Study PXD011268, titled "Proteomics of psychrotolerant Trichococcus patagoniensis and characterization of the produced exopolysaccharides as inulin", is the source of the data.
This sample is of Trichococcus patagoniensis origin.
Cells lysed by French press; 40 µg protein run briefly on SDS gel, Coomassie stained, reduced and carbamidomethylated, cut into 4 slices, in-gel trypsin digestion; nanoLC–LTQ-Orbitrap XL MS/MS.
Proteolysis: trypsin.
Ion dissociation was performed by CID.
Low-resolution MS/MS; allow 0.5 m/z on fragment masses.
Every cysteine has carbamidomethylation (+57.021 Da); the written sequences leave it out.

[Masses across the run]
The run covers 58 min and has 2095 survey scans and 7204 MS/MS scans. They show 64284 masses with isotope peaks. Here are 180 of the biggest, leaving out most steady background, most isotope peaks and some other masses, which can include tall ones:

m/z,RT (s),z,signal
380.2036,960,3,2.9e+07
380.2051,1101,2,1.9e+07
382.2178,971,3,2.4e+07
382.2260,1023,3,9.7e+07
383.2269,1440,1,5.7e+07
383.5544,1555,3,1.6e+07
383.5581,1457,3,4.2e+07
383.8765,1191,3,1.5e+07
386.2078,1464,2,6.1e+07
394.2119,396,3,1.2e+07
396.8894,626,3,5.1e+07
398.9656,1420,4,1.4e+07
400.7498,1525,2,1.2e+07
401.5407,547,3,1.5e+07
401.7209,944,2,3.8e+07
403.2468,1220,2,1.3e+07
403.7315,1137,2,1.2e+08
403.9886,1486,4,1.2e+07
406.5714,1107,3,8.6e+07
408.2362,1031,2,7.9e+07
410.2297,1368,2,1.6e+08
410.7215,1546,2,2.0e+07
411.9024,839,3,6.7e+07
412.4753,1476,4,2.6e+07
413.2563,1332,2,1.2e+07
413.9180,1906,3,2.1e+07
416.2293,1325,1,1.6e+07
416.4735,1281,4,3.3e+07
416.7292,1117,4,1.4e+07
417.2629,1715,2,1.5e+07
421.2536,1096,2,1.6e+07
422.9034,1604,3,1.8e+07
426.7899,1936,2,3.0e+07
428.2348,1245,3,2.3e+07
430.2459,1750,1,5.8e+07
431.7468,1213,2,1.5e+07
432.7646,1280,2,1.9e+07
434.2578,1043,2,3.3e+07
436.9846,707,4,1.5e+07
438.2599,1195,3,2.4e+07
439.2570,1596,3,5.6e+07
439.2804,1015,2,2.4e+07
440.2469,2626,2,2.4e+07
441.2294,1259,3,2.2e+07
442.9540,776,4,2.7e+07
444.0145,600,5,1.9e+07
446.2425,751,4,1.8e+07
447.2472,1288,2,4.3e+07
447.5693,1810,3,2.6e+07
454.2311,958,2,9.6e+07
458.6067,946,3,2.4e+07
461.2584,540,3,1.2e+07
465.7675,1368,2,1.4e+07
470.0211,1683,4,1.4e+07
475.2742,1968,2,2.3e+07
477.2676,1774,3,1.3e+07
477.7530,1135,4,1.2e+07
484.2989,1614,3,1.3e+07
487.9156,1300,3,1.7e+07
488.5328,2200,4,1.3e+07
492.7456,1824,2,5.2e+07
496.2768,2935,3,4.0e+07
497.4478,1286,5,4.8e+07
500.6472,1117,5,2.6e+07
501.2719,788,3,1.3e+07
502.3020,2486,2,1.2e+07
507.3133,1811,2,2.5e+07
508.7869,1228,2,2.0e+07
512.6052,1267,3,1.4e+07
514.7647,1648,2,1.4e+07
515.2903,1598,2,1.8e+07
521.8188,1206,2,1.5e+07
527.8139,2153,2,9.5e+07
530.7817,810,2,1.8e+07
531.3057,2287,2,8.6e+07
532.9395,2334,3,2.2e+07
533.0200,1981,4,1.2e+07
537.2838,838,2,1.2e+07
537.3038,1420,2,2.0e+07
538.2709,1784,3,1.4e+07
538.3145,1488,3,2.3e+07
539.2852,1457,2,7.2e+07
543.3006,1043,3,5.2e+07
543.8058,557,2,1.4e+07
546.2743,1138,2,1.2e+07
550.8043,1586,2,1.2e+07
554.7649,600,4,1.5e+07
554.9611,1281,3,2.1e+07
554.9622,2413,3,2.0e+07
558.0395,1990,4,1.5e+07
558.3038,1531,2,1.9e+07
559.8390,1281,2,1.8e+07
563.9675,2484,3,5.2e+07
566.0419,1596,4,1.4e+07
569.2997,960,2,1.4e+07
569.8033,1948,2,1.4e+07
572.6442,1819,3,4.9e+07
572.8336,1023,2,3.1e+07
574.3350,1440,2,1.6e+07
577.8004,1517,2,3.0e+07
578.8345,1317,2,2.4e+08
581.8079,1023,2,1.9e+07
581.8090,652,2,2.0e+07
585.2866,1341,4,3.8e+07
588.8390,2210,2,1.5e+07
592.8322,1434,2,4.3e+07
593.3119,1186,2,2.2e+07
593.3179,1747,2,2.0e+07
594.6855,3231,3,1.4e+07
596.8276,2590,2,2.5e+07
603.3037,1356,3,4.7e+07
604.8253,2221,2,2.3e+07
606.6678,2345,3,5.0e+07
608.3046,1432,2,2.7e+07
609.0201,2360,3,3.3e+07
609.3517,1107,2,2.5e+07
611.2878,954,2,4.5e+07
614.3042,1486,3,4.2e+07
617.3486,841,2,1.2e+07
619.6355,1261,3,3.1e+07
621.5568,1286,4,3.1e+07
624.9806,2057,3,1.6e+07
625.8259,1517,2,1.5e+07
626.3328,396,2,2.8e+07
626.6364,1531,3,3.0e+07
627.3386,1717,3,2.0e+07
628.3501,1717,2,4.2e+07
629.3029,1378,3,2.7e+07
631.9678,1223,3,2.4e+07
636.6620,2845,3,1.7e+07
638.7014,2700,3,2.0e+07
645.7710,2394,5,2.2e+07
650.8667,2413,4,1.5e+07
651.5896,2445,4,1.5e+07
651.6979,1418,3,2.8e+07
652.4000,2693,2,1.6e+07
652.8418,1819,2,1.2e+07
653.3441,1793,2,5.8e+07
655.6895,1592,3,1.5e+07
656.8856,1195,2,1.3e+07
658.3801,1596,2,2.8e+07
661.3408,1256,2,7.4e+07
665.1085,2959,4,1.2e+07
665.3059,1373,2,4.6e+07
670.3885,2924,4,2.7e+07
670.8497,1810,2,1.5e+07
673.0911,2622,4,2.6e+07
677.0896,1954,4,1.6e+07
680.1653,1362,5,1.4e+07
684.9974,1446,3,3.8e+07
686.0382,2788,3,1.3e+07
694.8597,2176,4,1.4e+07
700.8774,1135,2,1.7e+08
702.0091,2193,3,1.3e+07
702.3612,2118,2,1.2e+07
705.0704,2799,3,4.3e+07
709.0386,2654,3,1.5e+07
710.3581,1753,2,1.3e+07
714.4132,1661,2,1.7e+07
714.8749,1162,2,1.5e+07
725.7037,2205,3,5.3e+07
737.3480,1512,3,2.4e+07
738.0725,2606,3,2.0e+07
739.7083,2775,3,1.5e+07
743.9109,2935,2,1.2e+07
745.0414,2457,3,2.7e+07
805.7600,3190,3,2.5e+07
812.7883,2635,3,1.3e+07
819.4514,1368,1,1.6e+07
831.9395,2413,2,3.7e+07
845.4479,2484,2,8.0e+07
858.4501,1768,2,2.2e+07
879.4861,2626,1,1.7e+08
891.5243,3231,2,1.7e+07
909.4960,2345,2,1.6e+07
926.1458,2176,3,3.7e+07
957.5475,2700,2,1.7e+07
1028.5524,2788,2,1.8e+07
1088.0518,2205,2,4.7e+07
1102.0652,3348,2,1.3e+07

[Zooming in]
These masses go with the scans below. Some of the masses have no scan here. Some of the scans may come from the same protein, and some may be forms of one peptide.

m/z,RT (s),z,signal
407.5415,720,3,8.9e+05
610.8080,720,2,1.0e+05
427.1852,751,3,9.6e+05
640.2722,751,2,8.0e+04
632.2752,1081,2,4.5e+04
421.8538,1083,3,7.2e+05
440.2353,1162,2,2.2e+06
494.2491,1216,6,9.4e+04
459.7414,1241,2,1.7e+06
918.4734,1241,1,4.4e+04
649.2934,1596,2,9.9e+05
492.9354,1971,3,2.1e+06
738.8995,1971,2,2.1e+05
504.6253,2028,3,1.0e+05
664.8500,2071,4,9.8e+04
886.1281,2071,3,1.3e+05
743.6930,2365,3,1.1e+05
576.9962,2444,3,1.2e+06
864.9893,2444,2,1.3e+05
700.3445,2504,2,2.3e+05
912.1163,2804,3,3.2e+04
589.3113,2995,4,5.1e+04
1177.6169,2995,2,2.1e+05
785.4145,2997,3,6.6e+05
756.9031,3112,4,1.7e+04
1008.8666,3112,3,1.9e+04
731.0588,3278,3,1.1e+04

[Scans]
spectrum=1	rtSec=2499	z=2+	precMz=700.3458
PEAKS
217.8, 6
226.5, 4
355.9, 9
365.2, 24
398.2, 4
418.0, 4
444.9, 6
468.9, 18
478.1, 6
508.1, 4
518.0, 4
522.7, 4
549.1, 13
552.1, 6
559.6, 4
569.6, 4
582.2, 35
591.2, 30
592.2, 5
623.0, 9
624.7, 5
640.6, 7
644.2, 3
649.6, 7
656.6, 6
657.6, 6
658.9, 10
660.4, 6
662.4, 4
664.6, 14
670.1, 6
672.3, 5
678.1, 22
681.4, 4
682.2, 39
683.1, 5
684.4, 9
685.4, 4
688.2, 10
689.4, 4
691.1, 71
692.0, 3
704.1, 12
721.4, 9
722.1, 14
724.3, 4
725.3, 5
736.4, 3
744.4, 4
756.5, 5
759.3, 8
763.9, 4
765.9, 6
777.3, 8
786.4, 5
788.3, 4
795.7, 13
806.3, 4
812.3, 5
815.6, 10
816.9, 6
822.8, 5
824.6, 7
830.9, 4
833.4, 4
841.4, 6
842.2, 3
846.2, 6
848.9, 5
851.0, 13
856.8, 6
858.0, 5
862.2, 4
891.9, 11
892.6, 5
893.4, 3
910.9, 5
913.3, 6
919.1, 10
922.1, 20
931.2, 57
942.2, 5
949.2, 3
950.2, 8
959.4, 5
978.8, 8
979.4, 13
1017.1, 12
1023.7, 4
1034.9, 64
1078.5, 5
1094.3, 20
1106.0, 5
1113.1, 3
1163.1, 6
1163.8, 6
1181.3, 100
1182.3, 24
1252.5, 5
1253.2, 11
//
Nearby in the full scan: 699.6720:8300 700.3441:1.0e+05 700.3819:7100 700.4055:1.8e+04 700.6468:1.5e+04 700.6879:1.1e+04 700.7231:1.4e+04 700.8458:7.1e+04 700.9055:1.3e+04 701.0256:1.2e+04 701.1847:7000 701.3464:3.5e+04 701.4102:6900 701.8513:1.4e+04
Marked peaks: 217.8 -> y2+, 365.2 -> y3+, 478.1 -> y4+, 549.1 -> y5+, 678.1 -> y6+, 777.3 -> y7+, 979.4 -> y9+, 1094.3 -> y10+, 1181.3 -> y11+, 591.2 -> y11++, 664.6 -> y12++, 508.1 -> b5+, 623.0 -> b6+, 722.1 -> b7+, 851.0 -> b8+, 922.1 -> b9+, 1253.2 -> b12+, 759.3 -> y7-H2O+, 582.2 -> y11-H2O++, 704.1 -> b7-H2O+, 1017.1 -> b10-H2O+, 691.1 -> p-H2O++
Candidate sequences:
  AFSDSDVEALFAK, confident, 99%
Protein: UDP-N-acetylglucosamine 1-carboxyvinyltransferase (murA, A0A2T5IN66)

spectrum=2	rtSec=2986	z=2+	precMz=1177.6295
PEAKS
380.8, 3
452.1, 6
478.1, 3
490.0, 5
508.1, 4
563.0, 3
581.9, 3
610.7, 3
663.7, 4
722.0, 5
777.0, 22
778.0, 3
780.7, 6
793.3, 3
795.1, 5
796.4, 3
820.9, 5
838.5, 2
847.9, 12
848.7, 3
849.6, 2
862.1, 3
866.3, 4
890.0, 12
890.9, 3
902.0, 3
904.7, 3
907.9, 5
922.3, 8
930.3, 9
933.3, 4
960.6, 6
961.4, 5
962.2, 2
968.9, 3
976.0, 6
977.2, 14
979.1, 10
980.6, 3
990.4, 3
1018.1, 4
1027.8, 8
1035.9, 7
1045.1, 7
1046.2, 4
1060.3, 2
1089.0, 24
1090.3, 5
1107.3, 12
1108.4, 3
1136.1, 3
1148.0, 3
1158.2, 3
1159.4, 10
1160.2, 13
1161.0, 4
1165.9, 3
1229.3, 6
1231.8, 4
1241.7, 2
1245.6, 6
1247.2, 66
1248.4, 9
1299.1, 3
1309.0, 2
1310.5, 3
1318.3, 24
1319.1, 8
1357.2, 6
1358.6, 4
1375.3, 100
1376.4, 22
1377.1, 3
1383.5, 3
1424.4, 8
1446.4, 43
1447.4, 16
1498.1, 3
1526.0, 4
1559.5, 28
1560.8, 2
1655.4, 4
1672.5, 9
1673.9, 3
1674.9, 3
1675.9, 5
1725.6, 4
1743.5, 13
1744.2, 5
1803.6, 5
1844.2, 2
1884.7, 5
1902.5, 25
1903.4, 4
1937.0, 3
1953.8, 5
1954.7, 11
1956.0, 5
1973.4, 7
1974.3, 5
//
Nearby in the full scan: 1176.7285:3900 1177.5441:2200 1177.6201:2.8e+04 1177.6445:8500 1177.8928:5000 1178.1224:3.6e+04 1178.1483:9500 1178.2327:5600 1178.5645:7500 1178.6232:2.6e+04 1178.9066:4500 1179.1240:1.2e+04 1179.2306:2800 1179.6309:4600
Marked peaks: 380.8 -> y3+, 452.1 -> y4+, 930.3 -> y8+, 1045.1 -> y9+, 1160.2 -> y10+, 1247.2 -> y11+, 1318.3 -> y12+, 1375.3 -> y13+, 1446.4 -> y14+, 1559.5 -> y15+, 1672.5 -> y16+, 1743.5 -> y17+, 1953.8 -> y19+, 977.2 -> y19++, 795.1 -> b8+, 1107.3 -> b12+, 1424.4 -> b15+, 1803.6 -> b18+, 1902.5 -> b19+, 1229.3 -> y11-H2O+, 1357.2 -> y13-H2O+, 1655.4 -> y16-NH3+, 1725.6 -> y17-H2O+, 1884.7 -> b19-H2O+, 1046.2 -> y9+ isotope, 1108.4 -> b12+ isotope, 1161.0 -> y10+ isotope, 1376.4 -> y13+ isotope, 1447.4 -> y14+ isotope, 1903.4 -> b19+ isotope
Candidate sequences:
  ISVTPIALIAGASDDTDYVAYAK, fairly confident, 90%
Protein: UPF0210 protein C8U37_111108 (C8U37_111108, A0A2T5IJL5)

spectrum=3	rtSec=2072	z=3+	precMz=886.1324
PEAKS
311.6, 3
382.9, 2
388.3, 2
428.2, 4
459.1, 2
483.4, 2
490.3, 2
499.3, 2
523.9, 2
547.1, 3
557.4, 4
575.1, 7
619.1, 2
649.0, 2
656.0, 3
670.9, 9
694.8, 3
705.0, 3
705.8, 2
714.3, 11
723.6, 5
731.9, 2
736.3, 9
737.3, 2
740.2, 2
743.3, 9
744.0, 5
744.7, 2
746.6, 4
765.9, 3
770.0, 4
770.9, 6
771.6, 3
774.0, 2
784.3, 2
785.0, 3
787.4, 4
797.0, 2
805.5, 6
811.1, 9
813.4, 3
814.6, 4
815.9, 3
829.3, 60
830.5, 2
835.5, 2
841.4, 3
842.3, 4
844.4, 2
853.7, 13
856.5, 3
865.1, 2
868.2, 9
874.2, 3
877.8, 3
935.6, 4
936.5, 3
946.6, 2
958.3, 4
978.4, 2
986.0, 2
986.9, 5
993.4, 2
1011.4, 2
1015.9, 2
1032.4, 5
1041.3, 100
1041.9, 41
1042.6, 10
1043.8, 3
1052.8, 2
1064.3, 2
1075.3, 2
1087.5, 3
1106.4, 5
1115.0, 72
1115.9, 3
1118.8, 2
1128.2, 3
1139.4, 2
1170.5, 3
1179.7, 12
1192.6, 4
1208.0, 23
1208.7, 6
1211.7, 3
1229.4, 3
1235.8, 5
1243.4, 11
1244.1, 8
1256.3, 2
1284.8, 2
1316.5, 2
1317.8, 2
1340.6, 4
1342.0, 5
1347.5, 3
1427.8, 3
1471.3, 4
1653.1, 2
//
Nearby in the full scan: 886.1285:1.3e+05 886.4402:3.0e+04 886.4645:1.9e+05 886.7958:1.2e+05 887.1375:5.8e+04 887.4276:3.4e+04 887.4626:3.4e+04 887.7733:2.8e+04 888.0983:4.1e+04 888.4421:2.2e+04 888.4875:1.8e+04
Marked peaks: 743.3 -> y6+, 856.5 -> y7+, 1340.6 -> y12+, 670.9 -> y12++, 714.3 -> y13++, 770.9 -> y14++, 1041.3 -> y19++, 1115.0 -> y20++, 1179.7 -> y21++, 1208.0 -> y22++, 1244.1 -> y23++, 829.3 -> y23+++, 428.2 -> b5+, 575.1 -> b6+, 787.4 -> b8+, 1229.4 -> b12+, 1316.5 -> b13+, 868.2 -> b9-H2O+
Candidate sequences:
  VAAGEFPDVTEISPDGNTIKVNQVR, confident, 99%
Protein: DNA polymerase III delta prime subunit (C8U37_11618, A0A2T5IFR9)

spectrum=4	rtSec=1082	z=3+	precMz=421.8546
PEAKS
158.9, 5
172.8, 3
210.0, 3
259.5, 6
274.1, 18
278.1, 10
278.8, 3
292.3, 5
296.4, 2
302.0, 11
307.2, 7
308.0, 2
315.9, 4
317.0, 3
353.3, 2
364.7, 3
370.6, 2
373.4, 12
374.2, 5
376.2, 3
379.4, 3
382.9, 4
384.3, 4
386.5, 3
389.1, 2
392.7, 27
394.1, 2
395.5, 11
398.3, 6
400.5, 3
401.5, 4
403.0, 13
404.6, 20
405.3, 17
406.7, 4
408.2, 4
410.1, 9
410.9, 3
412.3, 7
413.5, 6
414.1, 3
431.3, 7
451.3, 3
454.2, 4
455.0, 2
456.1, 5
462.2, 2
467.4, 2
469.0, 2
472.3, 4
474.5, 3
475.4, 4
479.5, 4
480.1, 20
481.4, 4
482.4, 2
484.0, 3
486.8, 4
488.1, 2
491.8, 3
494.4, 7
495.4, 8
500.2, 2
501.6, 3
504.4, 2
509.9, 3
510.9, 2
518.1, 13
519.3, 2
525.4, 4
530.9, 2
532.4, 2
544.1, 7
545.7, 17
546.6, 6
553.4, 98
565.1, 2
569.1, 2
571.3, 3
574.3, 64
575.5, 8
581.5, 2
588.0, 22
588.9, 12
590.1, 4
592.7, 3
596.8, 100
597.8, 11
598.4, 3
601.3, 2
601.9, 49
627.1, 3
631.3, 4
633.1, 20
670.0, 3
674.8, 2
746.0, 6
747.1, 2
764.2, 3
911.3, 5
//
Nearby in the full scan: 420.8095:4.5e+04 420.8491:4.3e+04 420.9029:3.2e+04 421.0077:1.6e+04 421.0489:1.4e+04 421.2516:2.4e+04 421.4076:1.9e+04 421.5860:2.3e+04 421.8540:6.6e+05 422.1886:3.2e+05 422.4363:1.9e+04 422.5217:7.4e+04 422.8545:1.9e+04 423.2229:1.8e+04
Marked peaks: 274.1 -> y2+, 403.0 -> y3+, 518.1 -> y4+, 633.1 -> y5+, 764.2 -> y6+, 911.3 -> y7+, 553.4 -> y9++, 596.8 -> y10++, 158.9 -> b2+, 631.3 -> b6+, 545.7 -> b10++, 373.4 -> b7++ or y6-H2O++, 519.3 -> y4+ isotope
Candidate sequences:
  ASGHFMDDEVR, confident, 99%
Protein: Putative dehydrogenase (C8U37_11045, A0A2T5IJY0)

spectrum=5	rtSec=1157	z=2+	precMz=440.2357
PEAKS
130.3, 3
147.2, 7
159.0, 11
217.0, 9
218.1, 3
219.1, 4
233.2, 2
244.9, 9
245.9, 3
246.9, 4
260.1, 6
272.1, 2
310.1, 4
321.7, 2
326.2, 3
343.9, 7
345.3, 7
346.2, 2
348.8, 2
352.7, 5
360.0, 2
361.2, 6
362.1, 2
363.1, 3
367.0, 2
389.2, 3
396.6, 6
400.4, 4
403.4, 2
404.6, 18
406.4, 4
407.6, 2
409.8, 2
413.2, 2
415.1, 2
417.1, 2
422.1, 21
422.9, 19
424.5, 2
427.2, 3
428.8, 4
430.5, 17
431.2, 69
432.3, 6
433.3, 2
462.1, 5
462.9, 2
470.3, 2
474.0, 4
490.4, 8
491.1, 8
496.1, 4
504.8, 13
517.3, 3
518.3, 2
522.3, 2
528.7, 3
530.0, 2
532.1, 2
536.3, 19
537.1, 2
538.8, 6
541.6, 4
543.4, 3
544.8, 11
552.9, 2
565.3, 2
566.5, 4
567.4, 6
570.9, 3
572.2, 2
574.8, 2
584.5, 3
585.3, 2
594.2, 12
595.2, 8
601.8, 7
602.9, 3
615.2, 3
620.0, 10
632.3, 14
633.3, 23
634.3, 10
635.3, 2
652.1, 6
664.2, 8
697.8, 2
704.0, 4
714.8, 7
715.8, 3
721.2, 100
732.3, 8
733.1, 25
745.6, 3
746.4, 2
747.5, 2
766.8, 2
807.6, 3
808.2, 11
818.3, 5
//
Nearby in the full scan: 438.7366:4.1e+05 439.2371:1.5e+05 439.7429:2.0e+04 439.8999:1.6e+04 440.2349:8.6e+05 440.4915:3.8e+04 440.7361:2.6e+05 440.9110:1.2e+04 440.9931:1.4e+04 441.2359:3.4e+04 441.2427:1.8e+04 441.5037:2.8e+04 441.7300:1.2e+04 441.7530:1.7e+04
Marked peaks: 260.1 -> y2+, 389.2 -> y3+, 536.3 -> y4+, 664.2 -> y5+, 721.2 -> y6+, 808.2 -> y7+, 404.6 -> y7++, 159.0 -> b2+, 343.9 -> b4+, 491.1 -> b5+, 620.0 -> b6+, 733.1 -> b7+, 431.2 -> p-H2O++, 537.1 -> y4+ isotope
Candidate sequences:
  ASGQFEIK, confident, 99%
Protein: Putative dehydrogenase (C8U37_11045, A0A2T5IJY0)

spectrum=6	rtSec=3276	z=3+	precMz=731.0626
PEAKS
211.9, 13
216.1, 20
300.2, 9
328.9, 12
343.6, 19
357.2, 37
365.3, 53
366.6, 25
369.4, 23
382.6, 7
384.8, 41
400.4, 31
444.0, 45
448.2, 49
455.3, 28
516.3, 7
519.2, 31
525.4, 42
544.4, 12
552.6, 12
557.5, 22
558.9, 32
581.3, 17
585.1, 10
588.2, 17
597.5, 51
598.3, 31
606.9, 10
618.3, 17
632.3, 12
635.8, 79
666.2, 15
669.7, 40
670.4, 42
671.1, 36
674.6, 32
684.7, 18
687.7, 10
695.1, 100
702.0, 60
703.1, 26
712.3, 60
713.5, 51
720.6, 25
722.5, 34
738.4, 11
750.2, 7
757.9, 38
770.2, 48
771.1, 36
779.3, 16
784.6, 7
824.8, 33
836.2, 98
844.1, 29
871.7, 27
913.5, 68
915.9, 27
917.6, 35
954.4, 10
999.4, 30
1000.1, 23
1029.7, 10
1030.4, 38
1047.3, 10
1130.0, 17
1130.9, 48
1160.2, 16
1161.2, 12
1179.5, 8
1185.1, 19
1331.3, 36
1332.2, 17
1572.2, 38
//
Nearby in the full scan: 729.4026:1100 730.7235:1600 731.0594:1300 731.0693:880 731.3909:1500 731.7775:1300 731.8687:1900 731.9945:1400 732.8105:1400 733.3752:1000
Marked peaks: 448.2 -> y4+, 519.2 -> y5+, 632.3 -> y6+, 1030.4 -> y10+, 516.3 -> y10++, 702.0 -> y13++, 525.4 -> y15+++, 618.3 -> b6+, 1029.7 -> b10+
Candidate sequences:
  AGINM(+15.99)DAVKLMGEIVLATAEK picked at isotope +1, confident, 99%
Protein: UPF0210 protein C8U37_111108 (C8U37_111108, A0A2T5IJL5)

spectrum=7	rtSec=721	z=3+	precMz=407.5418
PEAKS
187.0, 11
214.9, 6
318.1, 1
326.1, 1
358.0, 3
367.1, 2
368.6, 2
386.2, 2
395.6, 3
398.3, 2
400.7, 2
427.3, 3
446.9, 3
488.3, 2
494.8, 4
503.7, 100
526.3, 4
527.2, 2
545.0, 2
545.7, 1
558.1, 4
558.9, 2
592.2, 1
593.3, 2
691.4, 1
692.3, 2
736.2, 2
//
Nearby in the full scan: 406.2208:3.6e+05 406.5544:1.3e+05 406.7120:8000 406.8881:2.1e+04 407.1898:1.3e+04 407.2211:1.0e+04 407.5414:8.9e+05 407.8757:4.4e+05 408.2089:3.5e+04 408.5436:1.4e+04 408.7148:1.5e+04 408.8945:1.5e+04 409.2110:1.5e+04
Marked peaks: 488.3 -> y4+, 736.2 -> y6+, 446.9 -> y7++, 503.7 -> y8++, 214.9 -> b2+, 494.8 -> y8-H2O++, 187.0 -> a2+
Candidate sequences:
  DVNRTM(+15.99)EALR, confident, 99%
Protein: Putative dehydrogenase (C8U37_11045, A0A2T5IJY0)

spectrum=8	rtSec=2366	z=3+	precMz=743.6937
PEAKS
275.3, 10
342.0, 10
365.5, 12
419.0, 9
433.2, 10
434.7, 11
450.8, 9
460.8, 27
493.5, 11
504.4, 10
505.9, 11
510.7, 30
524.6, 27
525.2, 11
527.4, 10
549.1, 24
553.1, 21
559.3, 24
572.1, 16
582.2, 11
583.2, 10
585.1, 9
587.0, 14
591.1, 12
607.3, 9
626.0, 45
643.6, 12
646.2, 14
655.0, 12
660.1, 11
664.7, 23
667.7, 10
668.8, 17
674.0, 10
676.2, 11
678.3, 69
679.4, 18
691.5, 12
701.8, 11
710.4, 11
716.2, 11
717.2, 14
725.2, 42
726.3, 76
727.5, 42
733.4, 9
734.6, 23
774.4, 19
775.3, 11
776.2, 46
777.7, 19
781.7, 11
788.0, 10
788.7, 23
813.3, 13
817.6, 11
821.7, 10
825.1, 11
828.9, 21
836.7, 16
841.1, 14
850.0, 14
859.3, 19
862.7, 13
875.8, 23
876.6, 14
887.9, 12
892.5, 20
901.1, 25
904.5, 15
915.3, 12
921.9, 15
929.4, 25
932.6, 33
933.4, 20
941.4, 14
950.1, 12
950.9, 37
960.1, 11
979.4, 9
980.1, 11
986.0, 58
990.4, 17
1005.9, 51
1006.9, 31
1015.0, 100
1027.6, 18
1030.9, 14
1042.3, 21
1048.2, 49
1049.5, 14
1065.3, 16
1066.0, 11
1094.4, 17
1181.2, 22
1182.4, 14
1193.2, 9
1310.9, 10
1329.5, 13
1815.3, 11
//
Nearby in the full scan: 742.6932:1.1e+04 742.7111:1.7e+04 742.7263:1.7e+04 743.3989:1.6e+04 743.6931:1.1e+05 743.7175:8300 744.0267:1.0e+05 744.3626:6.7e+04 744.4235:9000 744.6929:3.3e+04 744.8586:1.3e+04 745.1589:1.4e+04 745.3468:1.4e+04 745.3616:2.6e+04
Against scan 1, this peptide measures about 829.38 Da heavier. Recurring here: scan 1's y5+, y6+, y9+, y10+, y11+, y11++ and y12++.
Marked peaks: 549.1 -> y5+, 678.3 -> y6+, 979.4 -> y9+, 1094.4 -> y10+, 1181.2 -> y11+, 591.1 -> y11++, 664.7 -> y12++, 950.9 -> y17++, 1015.0 -> y18++, 1065.3 -> y19++, 901.1 -> b8+, 1048.2 -> b9+, 524.6 -> b9++, 626.0 -> b11++, 726.3 -> b13++, 776.2 -> b14++, 932.6 -> b17++, 660.1 -> y6-H2O+ or b12-H2O++, 679.4 -> y6+ isotope, 1182.4 -> y11+ isotope
Candidate sequences:
  VTEDEQKAFSDSDVEALFAK, confident, 99%
Protein: UDP-N-acetylglucosamine 1-carboxyvinyltransferase (murA, A0A2T5IN66)

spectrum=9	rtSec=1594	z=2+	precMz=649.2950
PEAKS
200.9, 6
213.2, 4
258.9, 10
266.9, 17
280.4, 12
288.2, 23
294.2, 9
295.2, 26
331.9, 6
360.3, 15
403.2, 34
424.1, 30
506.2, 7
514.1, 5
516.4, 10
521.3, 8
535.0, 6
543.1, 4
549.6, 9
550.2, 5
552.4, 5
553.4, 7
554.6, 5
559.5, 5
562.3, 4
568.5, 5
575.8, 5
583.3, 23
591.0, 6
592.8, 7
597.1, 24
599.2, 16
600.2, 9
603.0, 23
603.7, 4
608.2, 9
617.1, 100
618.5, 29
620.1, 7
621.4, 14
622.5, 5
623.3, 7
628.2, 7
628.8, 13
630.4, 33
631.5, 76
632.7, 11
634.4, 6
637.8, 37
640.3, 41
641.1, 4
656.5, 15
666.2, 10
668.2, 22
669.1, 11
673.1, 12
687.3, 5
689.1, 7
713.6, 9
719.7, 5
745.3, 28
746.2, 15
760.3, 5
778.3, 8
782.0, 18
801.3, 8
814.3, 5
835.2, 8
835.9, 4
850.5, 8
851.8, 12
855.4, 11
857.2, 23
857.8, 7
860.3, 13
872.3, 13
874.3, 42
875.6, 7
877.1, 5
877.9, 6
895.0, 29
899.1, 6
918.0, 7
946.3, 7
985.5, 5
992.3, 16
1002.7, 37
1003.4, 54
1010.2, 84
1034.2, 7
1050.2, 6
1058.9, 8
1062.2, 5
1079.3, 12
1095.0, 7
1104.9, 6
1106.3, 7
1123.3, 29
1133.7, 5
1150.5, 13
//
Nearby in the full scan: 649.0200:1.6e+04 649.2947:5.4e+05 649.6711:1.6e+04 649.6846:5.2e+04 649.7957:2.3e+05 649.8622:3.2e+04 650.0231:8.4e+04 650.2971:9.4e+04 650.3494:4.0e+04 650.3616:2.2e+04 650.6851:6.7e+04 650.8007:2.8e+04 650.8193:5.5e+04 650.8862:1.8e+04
Marked peaks: 288.2 -> y2+, 403.2 -> y3+, 516.4 -> y4+, 630.4 -> y5+, 745.3 -> y6+, 874.3 -> y7+, 1003.4 -> y8+, 1150.5 -> y9+, 295.2 -> b2+, 424.1 -> b3+, 668.2 -> b5+, 782.0 -> b6+, 1010.2 -> b8+, 1123.3 -> b9+, 535.0 -> b4-H2O+, 992.3 -> b8-H2O+, 1106.3 -> b9-NH3+, 266.9 -> a2+, 640.3 -> p-H2O++, 669.1 -> b5+ isotope, 746.2 -> y6+ isotope
Candidate sequences:
  M(+15.99)FEEDNLDIR, confident, 99%
Protein: UPF0210 protein C8U37_111108 (C8U37_111108, A0A2T5IJL5)

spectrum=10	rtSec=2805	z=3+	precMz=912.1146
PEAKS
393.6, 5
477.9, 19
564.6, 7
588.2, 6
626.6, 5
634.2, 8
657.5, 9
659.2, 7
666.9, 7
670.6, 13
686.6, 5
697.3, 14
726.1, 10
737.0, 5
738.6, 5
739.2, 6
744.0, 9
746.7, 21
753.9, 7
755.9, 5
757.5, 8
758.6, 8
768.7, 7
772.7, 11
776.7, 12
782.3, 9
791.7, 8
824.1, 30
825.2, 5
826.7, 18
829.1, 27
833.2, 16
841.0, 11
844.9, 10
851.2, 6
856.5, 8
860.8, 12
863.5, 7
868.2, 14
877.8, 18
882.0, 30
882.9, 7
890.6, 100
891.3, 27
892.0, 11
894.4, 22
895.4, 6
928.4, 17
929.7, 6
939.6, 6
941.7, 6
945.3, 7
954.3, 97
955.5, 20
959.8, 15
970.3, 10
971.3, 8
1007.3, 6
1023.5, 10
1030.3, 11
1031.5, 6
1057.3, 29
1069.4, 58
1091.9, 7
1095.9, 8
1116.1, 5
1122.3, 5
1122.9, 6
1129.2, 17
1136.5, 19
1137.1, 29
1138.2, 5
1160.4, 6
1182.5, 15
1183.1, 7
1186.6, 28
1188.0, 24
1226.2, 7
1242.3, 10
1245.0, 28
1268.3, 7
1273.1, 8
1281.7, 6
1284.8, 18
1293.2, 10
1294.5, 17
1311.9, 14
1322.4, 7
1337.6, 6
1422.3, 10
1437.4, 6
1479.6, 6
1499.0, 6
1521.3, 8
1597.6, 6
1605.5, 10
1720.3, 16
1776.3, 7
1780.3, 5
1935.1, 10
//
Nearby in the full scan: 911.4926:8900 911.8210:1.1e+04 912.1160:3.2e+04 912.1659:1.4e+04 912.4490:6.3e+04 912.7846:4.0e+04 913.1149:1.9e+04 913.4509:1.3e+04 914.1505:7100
Marked peaks: 657.5 -> y7+, 954.3 -> y10+, 477.9 -> y10++, 1069.4 -> y11+, 1182.5 -> y12+, 1322.4 -> b11+, 890.6 -> b15++, 939.6 -> b16++, 1095.9 -> b19++, 1160.4 -> b21++, 1245.0 -> b23++, 824.1 -> b14-H2O++, 882.0 -> b15-H2O++, 1186.6 -> b22-H2O++, 776.7 -> b13++ or y22+++, 1294.5 -> b24++ or a11+, 955.5 -> y10+ isotope
Candidate sequences:
  YDEFGTHFPEVETLDPEAIGAAVVK, fairly confident, 90%
Protein: L-lactate dehydrogenase (C8U37_104131, A0A2T5INU9)

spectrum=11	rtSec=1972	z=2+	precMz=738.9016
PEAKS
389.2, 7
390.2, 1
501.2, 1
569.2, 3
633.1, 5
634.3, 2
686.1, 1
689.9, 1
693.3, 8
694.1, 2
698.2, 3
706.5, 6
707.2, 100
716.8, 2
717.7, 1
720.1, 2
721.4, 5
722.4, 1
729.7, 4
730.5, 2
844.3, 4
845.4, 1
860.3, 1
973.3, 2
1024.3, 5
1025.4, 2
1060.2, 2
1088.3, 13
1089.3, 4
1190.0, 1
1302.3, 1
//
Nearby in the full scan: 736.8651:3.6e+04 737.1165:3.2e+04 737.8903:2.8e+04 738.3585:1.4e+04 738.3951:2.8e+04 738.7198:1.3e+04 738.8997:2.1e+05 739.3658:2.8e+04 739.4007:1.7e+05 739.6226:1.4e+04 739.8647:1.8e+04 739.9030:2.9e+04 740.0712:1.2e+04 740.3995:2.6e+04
Marked peaks: 844.3 -> y7+, 633.1 -> b5+, 860.3 -> b7+, 973.3 -> b8+, 1088.3 -> b9+, 729.7 -> p-H2O++, 634.3 -> b5+ isotope, 845.4 -> y7+ isotope, 1089.3 -> b9+ isotope
Candidate sequences:
  M(+15.99)LRTDNILDTIR, confident, 99%
Protein: UPF0210 protein C8U37_111108 (C8U37_111108, A0A2T5IJL5)

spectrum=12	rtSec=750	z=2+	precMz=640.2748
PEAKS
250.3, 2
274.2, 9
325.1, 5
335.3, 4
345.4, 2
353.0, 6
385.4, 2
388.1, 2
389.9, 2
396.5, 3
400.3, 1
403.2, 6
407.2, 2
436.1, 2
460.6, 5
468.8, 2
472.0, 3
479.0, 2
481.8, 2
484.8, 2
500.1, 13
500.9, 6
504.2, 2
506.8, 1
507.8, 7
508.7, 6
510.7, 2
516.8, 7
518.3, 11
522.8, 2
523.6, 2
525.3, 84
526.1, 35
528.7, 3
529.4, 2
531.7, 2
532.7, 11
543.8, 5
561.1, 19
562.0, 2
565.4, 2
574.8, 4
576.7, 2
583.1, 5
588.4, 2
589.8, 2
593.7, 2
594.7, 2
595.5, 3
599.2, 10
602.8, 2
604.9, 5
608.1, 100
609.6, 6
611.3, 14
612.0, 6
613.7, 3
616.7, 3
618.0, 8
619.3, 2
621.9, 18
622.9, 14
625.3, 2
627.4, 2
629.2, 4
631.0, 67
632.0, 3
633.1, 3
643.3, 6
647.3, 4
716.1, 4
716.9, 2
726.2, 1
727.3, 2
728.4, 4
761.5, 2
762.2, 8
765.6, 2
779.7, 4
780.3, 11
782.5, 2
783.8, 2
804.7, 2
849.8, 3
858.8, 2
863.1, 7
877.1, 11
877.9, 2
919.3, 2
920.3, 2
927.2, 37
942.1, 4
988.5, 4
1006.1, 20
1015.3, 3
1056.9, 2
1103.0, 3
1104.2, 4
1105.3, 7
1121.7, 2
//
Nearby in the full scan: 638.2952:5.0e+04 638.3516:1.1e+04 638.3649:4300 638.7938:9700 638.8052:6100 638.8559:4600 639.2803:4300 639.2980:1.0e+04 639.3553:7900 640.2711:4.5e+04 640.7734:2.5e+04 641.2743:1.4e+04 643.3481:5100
Relative to scan 4, this peptide measures about 15.99 Da heavier. The peaks in common include scan 4's y2+, y3+, y4+ and y5+. Moved by the same mass, divided by the ion's charge: scan 4's b6+ to 647.3, y6+ to 780.3, y7+ to 927.2, y9++ to 561.1.
Marked peaks: 274.2 -> y2+, 403.2 -> y3+, 518.3 -> y4+, 633.1 -> y5+, 780.3 -> y6+, 927.2 -> y7+, 532.7 -> y8++, 561.1 -> y9++, 353.0 -> b4+, 500.1 -> b5+, 647.3 -> b6+, 762.2 -> b7+, 877.1 -> b8+, 1006.1 -> b9+, 1105.3 -> b10+, 629.2 -> b6-H2O+, 325.1 -> a4+, 631.0 -> p-H2O++, 500.9 -> b5+ isotope
Candidate sequences:
  ASGHFM(+15.99)DDEVR, confident, 99%
Protein: Putative dehydrogenase (C8U37_11045, A0A2T5IJY0)

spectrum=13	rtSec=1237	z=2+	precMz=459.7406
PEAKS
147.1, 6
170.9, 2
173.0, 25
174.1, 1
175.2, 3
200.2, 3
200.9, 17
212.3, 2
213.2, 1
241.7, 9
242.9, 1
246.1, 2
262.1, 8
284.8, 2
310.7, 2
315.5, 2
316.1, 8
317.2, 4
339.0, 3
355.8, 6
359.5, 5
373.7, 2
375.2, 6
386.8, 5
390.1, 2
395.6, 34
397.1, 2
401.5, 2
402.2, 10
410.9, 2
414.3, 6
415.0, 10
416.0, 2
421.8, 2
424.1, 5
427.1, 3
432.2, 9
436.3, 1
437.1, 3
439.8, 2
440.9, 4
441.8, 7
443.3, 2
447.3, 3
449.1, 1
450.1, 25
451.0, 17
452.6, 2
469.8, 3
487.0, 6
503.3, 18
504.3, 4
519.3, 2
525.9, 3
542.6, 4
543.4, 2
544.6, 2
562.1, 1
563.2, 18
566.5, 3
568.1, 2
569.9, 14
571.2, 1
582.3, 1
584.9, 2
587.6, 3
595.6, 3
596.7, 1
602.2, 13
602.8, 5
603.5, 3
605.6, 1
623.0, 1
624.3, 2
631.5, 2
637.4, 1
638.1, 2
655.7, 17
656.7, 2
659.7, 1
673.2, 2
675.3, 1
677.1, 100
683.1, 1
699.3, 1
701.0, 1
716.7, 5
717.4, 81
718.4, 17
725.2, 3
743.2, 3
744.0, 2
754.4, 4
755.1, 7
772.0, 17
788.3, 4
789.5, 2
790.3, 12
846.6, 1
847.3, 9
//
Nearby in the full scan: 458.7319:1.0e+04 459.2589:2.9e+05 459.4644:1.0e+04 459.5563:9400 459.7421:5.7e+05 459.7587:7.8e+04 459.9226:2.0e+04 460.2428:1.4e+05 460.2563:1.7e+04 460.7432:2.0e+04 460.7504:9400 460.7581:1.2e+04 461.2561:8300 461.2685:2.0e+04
Marked peaks: 147.1 -> y1+, 246.1 -> y2+, 432.2 -> y4+, 563.2 -> y5+, 677.1 -> y6+, 790.3 -> y7+, 395.6 -> y7++, 847.3 -> y8+, 424.1 -> y8++, 602.2 -> b6+, 415.0 -> y4-NH3+ or y8-H2O++
Candidate sequences:
  AGINMDAVK, confident, 99%
Protein: UPF0210 protein C8U37_111108 (C8U37_111108, A0A2T5IJL5)

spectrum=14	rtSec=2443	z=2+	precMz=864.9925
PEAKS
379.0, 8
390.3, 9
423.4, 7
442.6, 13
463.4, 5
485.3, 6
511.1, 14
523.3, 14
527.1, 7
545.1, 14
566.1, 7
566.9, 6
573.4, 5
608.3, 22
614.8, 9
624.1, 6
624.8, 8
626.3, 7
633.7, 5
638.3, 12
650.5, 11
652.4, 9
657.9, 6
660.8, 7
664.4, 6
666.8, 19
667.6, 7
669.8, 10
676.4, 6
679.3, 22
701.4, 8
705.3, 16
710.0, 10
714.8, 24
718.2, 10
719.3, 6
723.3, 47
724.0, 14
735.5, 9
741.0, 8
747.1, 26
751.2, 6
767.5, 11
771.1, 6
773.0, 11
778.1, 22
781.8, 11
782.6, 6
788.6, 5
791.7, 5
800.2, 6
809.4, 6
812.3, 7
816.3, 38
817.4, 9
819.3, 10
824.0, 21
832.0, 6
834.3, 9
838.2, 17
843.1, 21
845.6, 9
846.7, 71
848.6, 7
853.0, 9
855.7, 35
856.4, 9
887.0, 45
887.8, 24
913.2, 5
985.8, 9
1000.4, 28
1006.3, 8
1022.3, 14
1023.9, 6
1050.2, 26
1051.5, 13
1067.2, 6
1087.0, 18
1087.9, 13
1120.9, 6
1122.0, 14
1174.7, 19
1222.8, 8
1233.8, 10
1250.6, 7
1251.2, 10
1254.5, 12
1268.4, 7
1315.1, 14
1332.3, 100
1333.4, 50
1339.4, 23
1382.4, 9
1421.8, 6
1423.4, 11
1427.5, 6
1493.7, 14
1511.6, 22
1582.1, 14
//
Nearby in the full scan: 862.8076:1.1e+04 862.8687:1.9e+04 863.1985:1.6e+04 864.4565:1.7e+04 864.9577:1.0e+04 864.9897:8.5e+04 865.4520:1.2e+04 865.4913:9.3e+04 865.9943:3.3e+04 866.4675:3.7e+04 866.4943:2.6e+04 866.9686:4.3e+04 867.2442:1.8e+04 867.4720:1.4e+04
Marked peaks: 390.3 -> y4+, 608.3 -> y6+, 679.3 -> y7+, 816.3 -> y8+, 1000.4 -> y10+, 1174.7 -> y12+, 638.3 -> y13++, 1332.3 -> y14+, 666.8 -> y14++, 723.3 -> y15++, 1268.4 -> b13+, 1339.4 -> b14+, 1511.6 -> b16+, 379.0 -> b4-H2O+, 624.1 -> b7-H2O+, 1250.6 -> b13-H2O+, 1493.7 -> b16-H2O+, 527.1 -> a6+, 855.7 -> p-H2O++, 817.4 -> y8+ isotope, 1333.4 -> y14+ isotope
Candidate sequences:
  LGIIGTSSIAHAFATAAK, confident, 99%
Protein: Putative dehydrogenase (C8U37_11045, A0A2T5IJY0)

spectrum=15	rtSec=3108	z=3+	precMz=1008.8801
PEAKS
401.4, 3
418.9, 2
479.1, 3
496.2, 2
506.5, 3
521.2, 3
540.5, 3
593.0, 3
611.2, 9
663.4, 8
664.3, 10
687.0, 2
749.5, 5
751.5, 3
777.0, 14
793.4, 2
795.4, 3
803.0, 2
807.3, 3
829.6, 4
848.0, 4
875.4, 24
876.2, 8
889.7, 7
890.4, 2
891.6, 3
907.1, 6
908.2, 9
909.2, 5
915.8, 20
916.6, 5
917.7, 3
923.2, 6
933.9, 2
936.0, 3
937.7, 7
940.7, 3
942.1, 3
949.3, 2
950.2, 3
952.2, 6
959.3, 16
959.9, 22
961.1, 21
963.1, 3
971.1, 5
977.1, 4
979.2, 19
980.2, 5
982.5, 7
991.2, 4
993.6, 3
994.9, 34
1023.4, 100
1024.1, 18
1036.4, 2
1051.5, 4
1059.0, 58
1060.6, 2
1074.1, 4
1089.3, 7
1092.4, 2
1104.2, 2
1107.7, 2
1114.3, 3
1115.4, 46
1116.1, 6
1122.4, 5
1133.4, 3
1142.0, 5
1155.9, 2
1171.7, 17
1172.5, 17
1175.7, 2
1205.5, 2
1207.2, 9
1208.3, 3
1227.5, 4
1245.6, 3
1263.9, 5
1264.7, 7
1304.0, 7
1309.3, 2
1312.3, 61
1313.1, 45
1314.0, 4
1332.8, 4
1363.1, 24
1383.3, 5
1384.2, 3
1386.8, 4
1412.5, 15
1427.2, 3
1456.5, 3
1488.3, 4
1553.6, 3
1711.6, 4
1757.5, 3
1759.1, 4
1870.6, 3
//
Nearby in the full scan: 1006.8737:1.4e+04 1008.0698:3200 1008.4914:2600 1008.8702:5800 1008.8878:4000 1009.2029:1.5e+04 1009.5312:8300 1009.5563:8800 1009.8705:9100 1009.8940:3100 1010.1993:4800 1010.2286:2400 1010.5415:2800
Marked peaks: 1122.4 -> y11+, 915.8 -> y17++, 959.3 -> y18++, 994.9 -> y19++, 663.4 -> y19+++, 1023.4 -> y20++, 1059.0 -> y21++, 1115.4 -> y22++, 1171.7 -> y23++, 1207.2 -> y24++, 1263.9 -> y25++, 1312.3 -> y26++, 875.4 -> y26+++, 1363.1 -> y27++, 1412.5 -> y28++, 908.2 -> b9+, 979.2 -> b10+, 1036.4 -> b11+, 1309.3 -> b14+, 1332.8 -> b26++, 593.0 -> b6-H2O+, 664.3 -> b7-H2O+, 777.0 -> b8-H2O+, 1089.3 -> b12-H2O+, 611.2 -> b6+ or y12++, 909.2 -> b9+ isotope, 980.2 -> b10+ isotope
Candidate sequences:
  ISVTPIALIAGASDDTDYVAYAKTLDAAAK, fairly confident, 90%
Protein: UPF0210 protein C8U37_111108 (C8U37_111108, A0A2T5IJL5)

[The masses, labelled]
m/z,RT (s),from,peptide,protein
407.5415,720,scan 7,DVNRTM(+15.99)EALR,Putative dehydrogenase (A0A2T5IJY0)
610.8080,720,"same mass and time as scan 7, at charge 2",DVNRTM(+15.99)EALR,Putative dehydrogenase (A0A2T5IJY0)
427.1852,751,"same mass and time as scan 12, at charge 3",ASGHFM(+15.99)DDEVR,Putative dehydrogenase (A0A2T5IJY0)
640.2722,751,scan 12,ASGHFM(+15.99)DDEVR,Putative dehydrogenase (A0A2T5IJY0)
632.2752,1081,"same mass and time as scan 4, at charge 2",ASGHFMDDEVR,Putative dehydrogenase (A0A2T5IJY0)
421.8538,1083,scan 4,ASGHFMDDEVR,Putative dehydrogenase (A0A2T5IJY0)
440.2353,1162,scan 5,ASGQFEIK,Putative dehydrogenase (A0A2T5IJY0)
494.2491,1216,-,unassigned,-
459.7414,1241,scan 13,AGINMDAVK,UPF0210 protein C8U37_111108 (A0A2T5IJL5)
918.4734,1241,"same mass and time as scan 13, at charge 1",AGINMDAVK,UPF0210 protein C8U37_111108 (A0A2T5IJL5)
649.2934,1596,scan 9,M(+15.99)FEEDNLDIR,UPF0210 protein C8U37_111108 (A0A2T5IJL5)
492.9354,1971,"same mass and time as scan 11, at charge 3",M(+15.99)LRTDNILDTIR,UPF0210 protein C8U37_111108 (A0A2T5IJL5)
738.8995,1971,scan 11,M(+15.99)LRTDNILDTIR,UPF0210 protein C8U37_111108 (A0A2T5IJL5)
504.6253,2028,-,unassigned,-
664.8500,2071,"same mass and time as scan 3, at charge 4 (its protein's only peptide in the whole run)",VAAGEFPDVTEISPDGNTIKVNQVR,DNA polymerase III delta prime subunit (A0A2T5IFR9) (rests on one peptide)
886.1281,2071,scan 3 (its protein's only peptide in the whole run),VAAGEFPDVTEISPDGNTIKVNQVR,DNA polymerase III delta prime subunit (A0A2T5IFR9) (rests on one peptide)
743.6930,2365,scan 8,VTEDEQKAFSDSDVEALFAK,murA
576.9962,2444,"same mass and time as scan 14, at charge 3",LGIIGTSSIAHAFATAAK,Putative dehydrogenase (A0A2T5IJY0)
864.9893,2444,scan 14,LGIIGTSSIAHAFATAAK,Putative dehydrogenase (A0A2T5IJY0)
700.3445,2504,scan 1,AFSDSDVEALFAK,murA
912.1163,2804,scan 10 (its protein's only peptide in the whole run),YDEFGTHFPEVETLDPEAIGAAVVK,L-lactate dehydrogenase (A0A2T5INU9) (rests on one peptide)
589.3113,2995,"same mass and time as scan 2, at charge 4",ISVTPIALIAGASDDTDYVAYAK,UPF0210 protein C8U37_111108 (A0A2T5IJL5)
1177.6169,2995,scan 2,ISVTPIALIAGASDDTDYVAYAK,UPF0210 protein C8U37_111108 (A0A2T5IJL5)
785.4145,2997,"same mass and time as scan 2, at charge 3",ISVTPIALIAGASDDTDYVAYAK,UPF0210 protein C8U37_111108 (A0A2T5IJL5)
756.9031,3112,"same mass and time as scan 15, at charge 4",ISVTPIALIAGASDDTDYVAYAKTLDAAAK,UPF0210 protein C8U37_111108 (A0A2T5IJL5)
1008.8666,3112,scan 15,ISVTPIALIAGASDDTDYVAYAKTLDAAAK,UPF0210 protein C8U37_111108 (A0A2T5IJL5)
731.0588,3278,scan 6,AGINM(+15.99)DAVKLMGEIVLATAEK picked at isotope +1,UPF0210 protein C8U37_111108 (A0A2T5IJL5)

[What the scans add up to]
- Scans 1 and 8: 2 peptides of UDP-N-acetylglucosamine 1-carboxyvinyltransferase (murA, A0A2T5IN66). These scans cover residues 418-437 of its 437 residues.
- Scans 2, 6, 9, 11, 13 and 15: 6 peptides of UPF0210 protein C8U37_111108 (C8U37_111108, A0A2T5IJL5). These scans cover residues 1-22, 76-105 and 155-175 of its 452 residues.
- Scans 4, 5, 7, 12 and 14: 4 peptides of Putative dehydrogenase (C8U37_11045, A0A2T5IJY0). These scans cover residues 4-29, 275-285 and 312-321 of its 331 residues.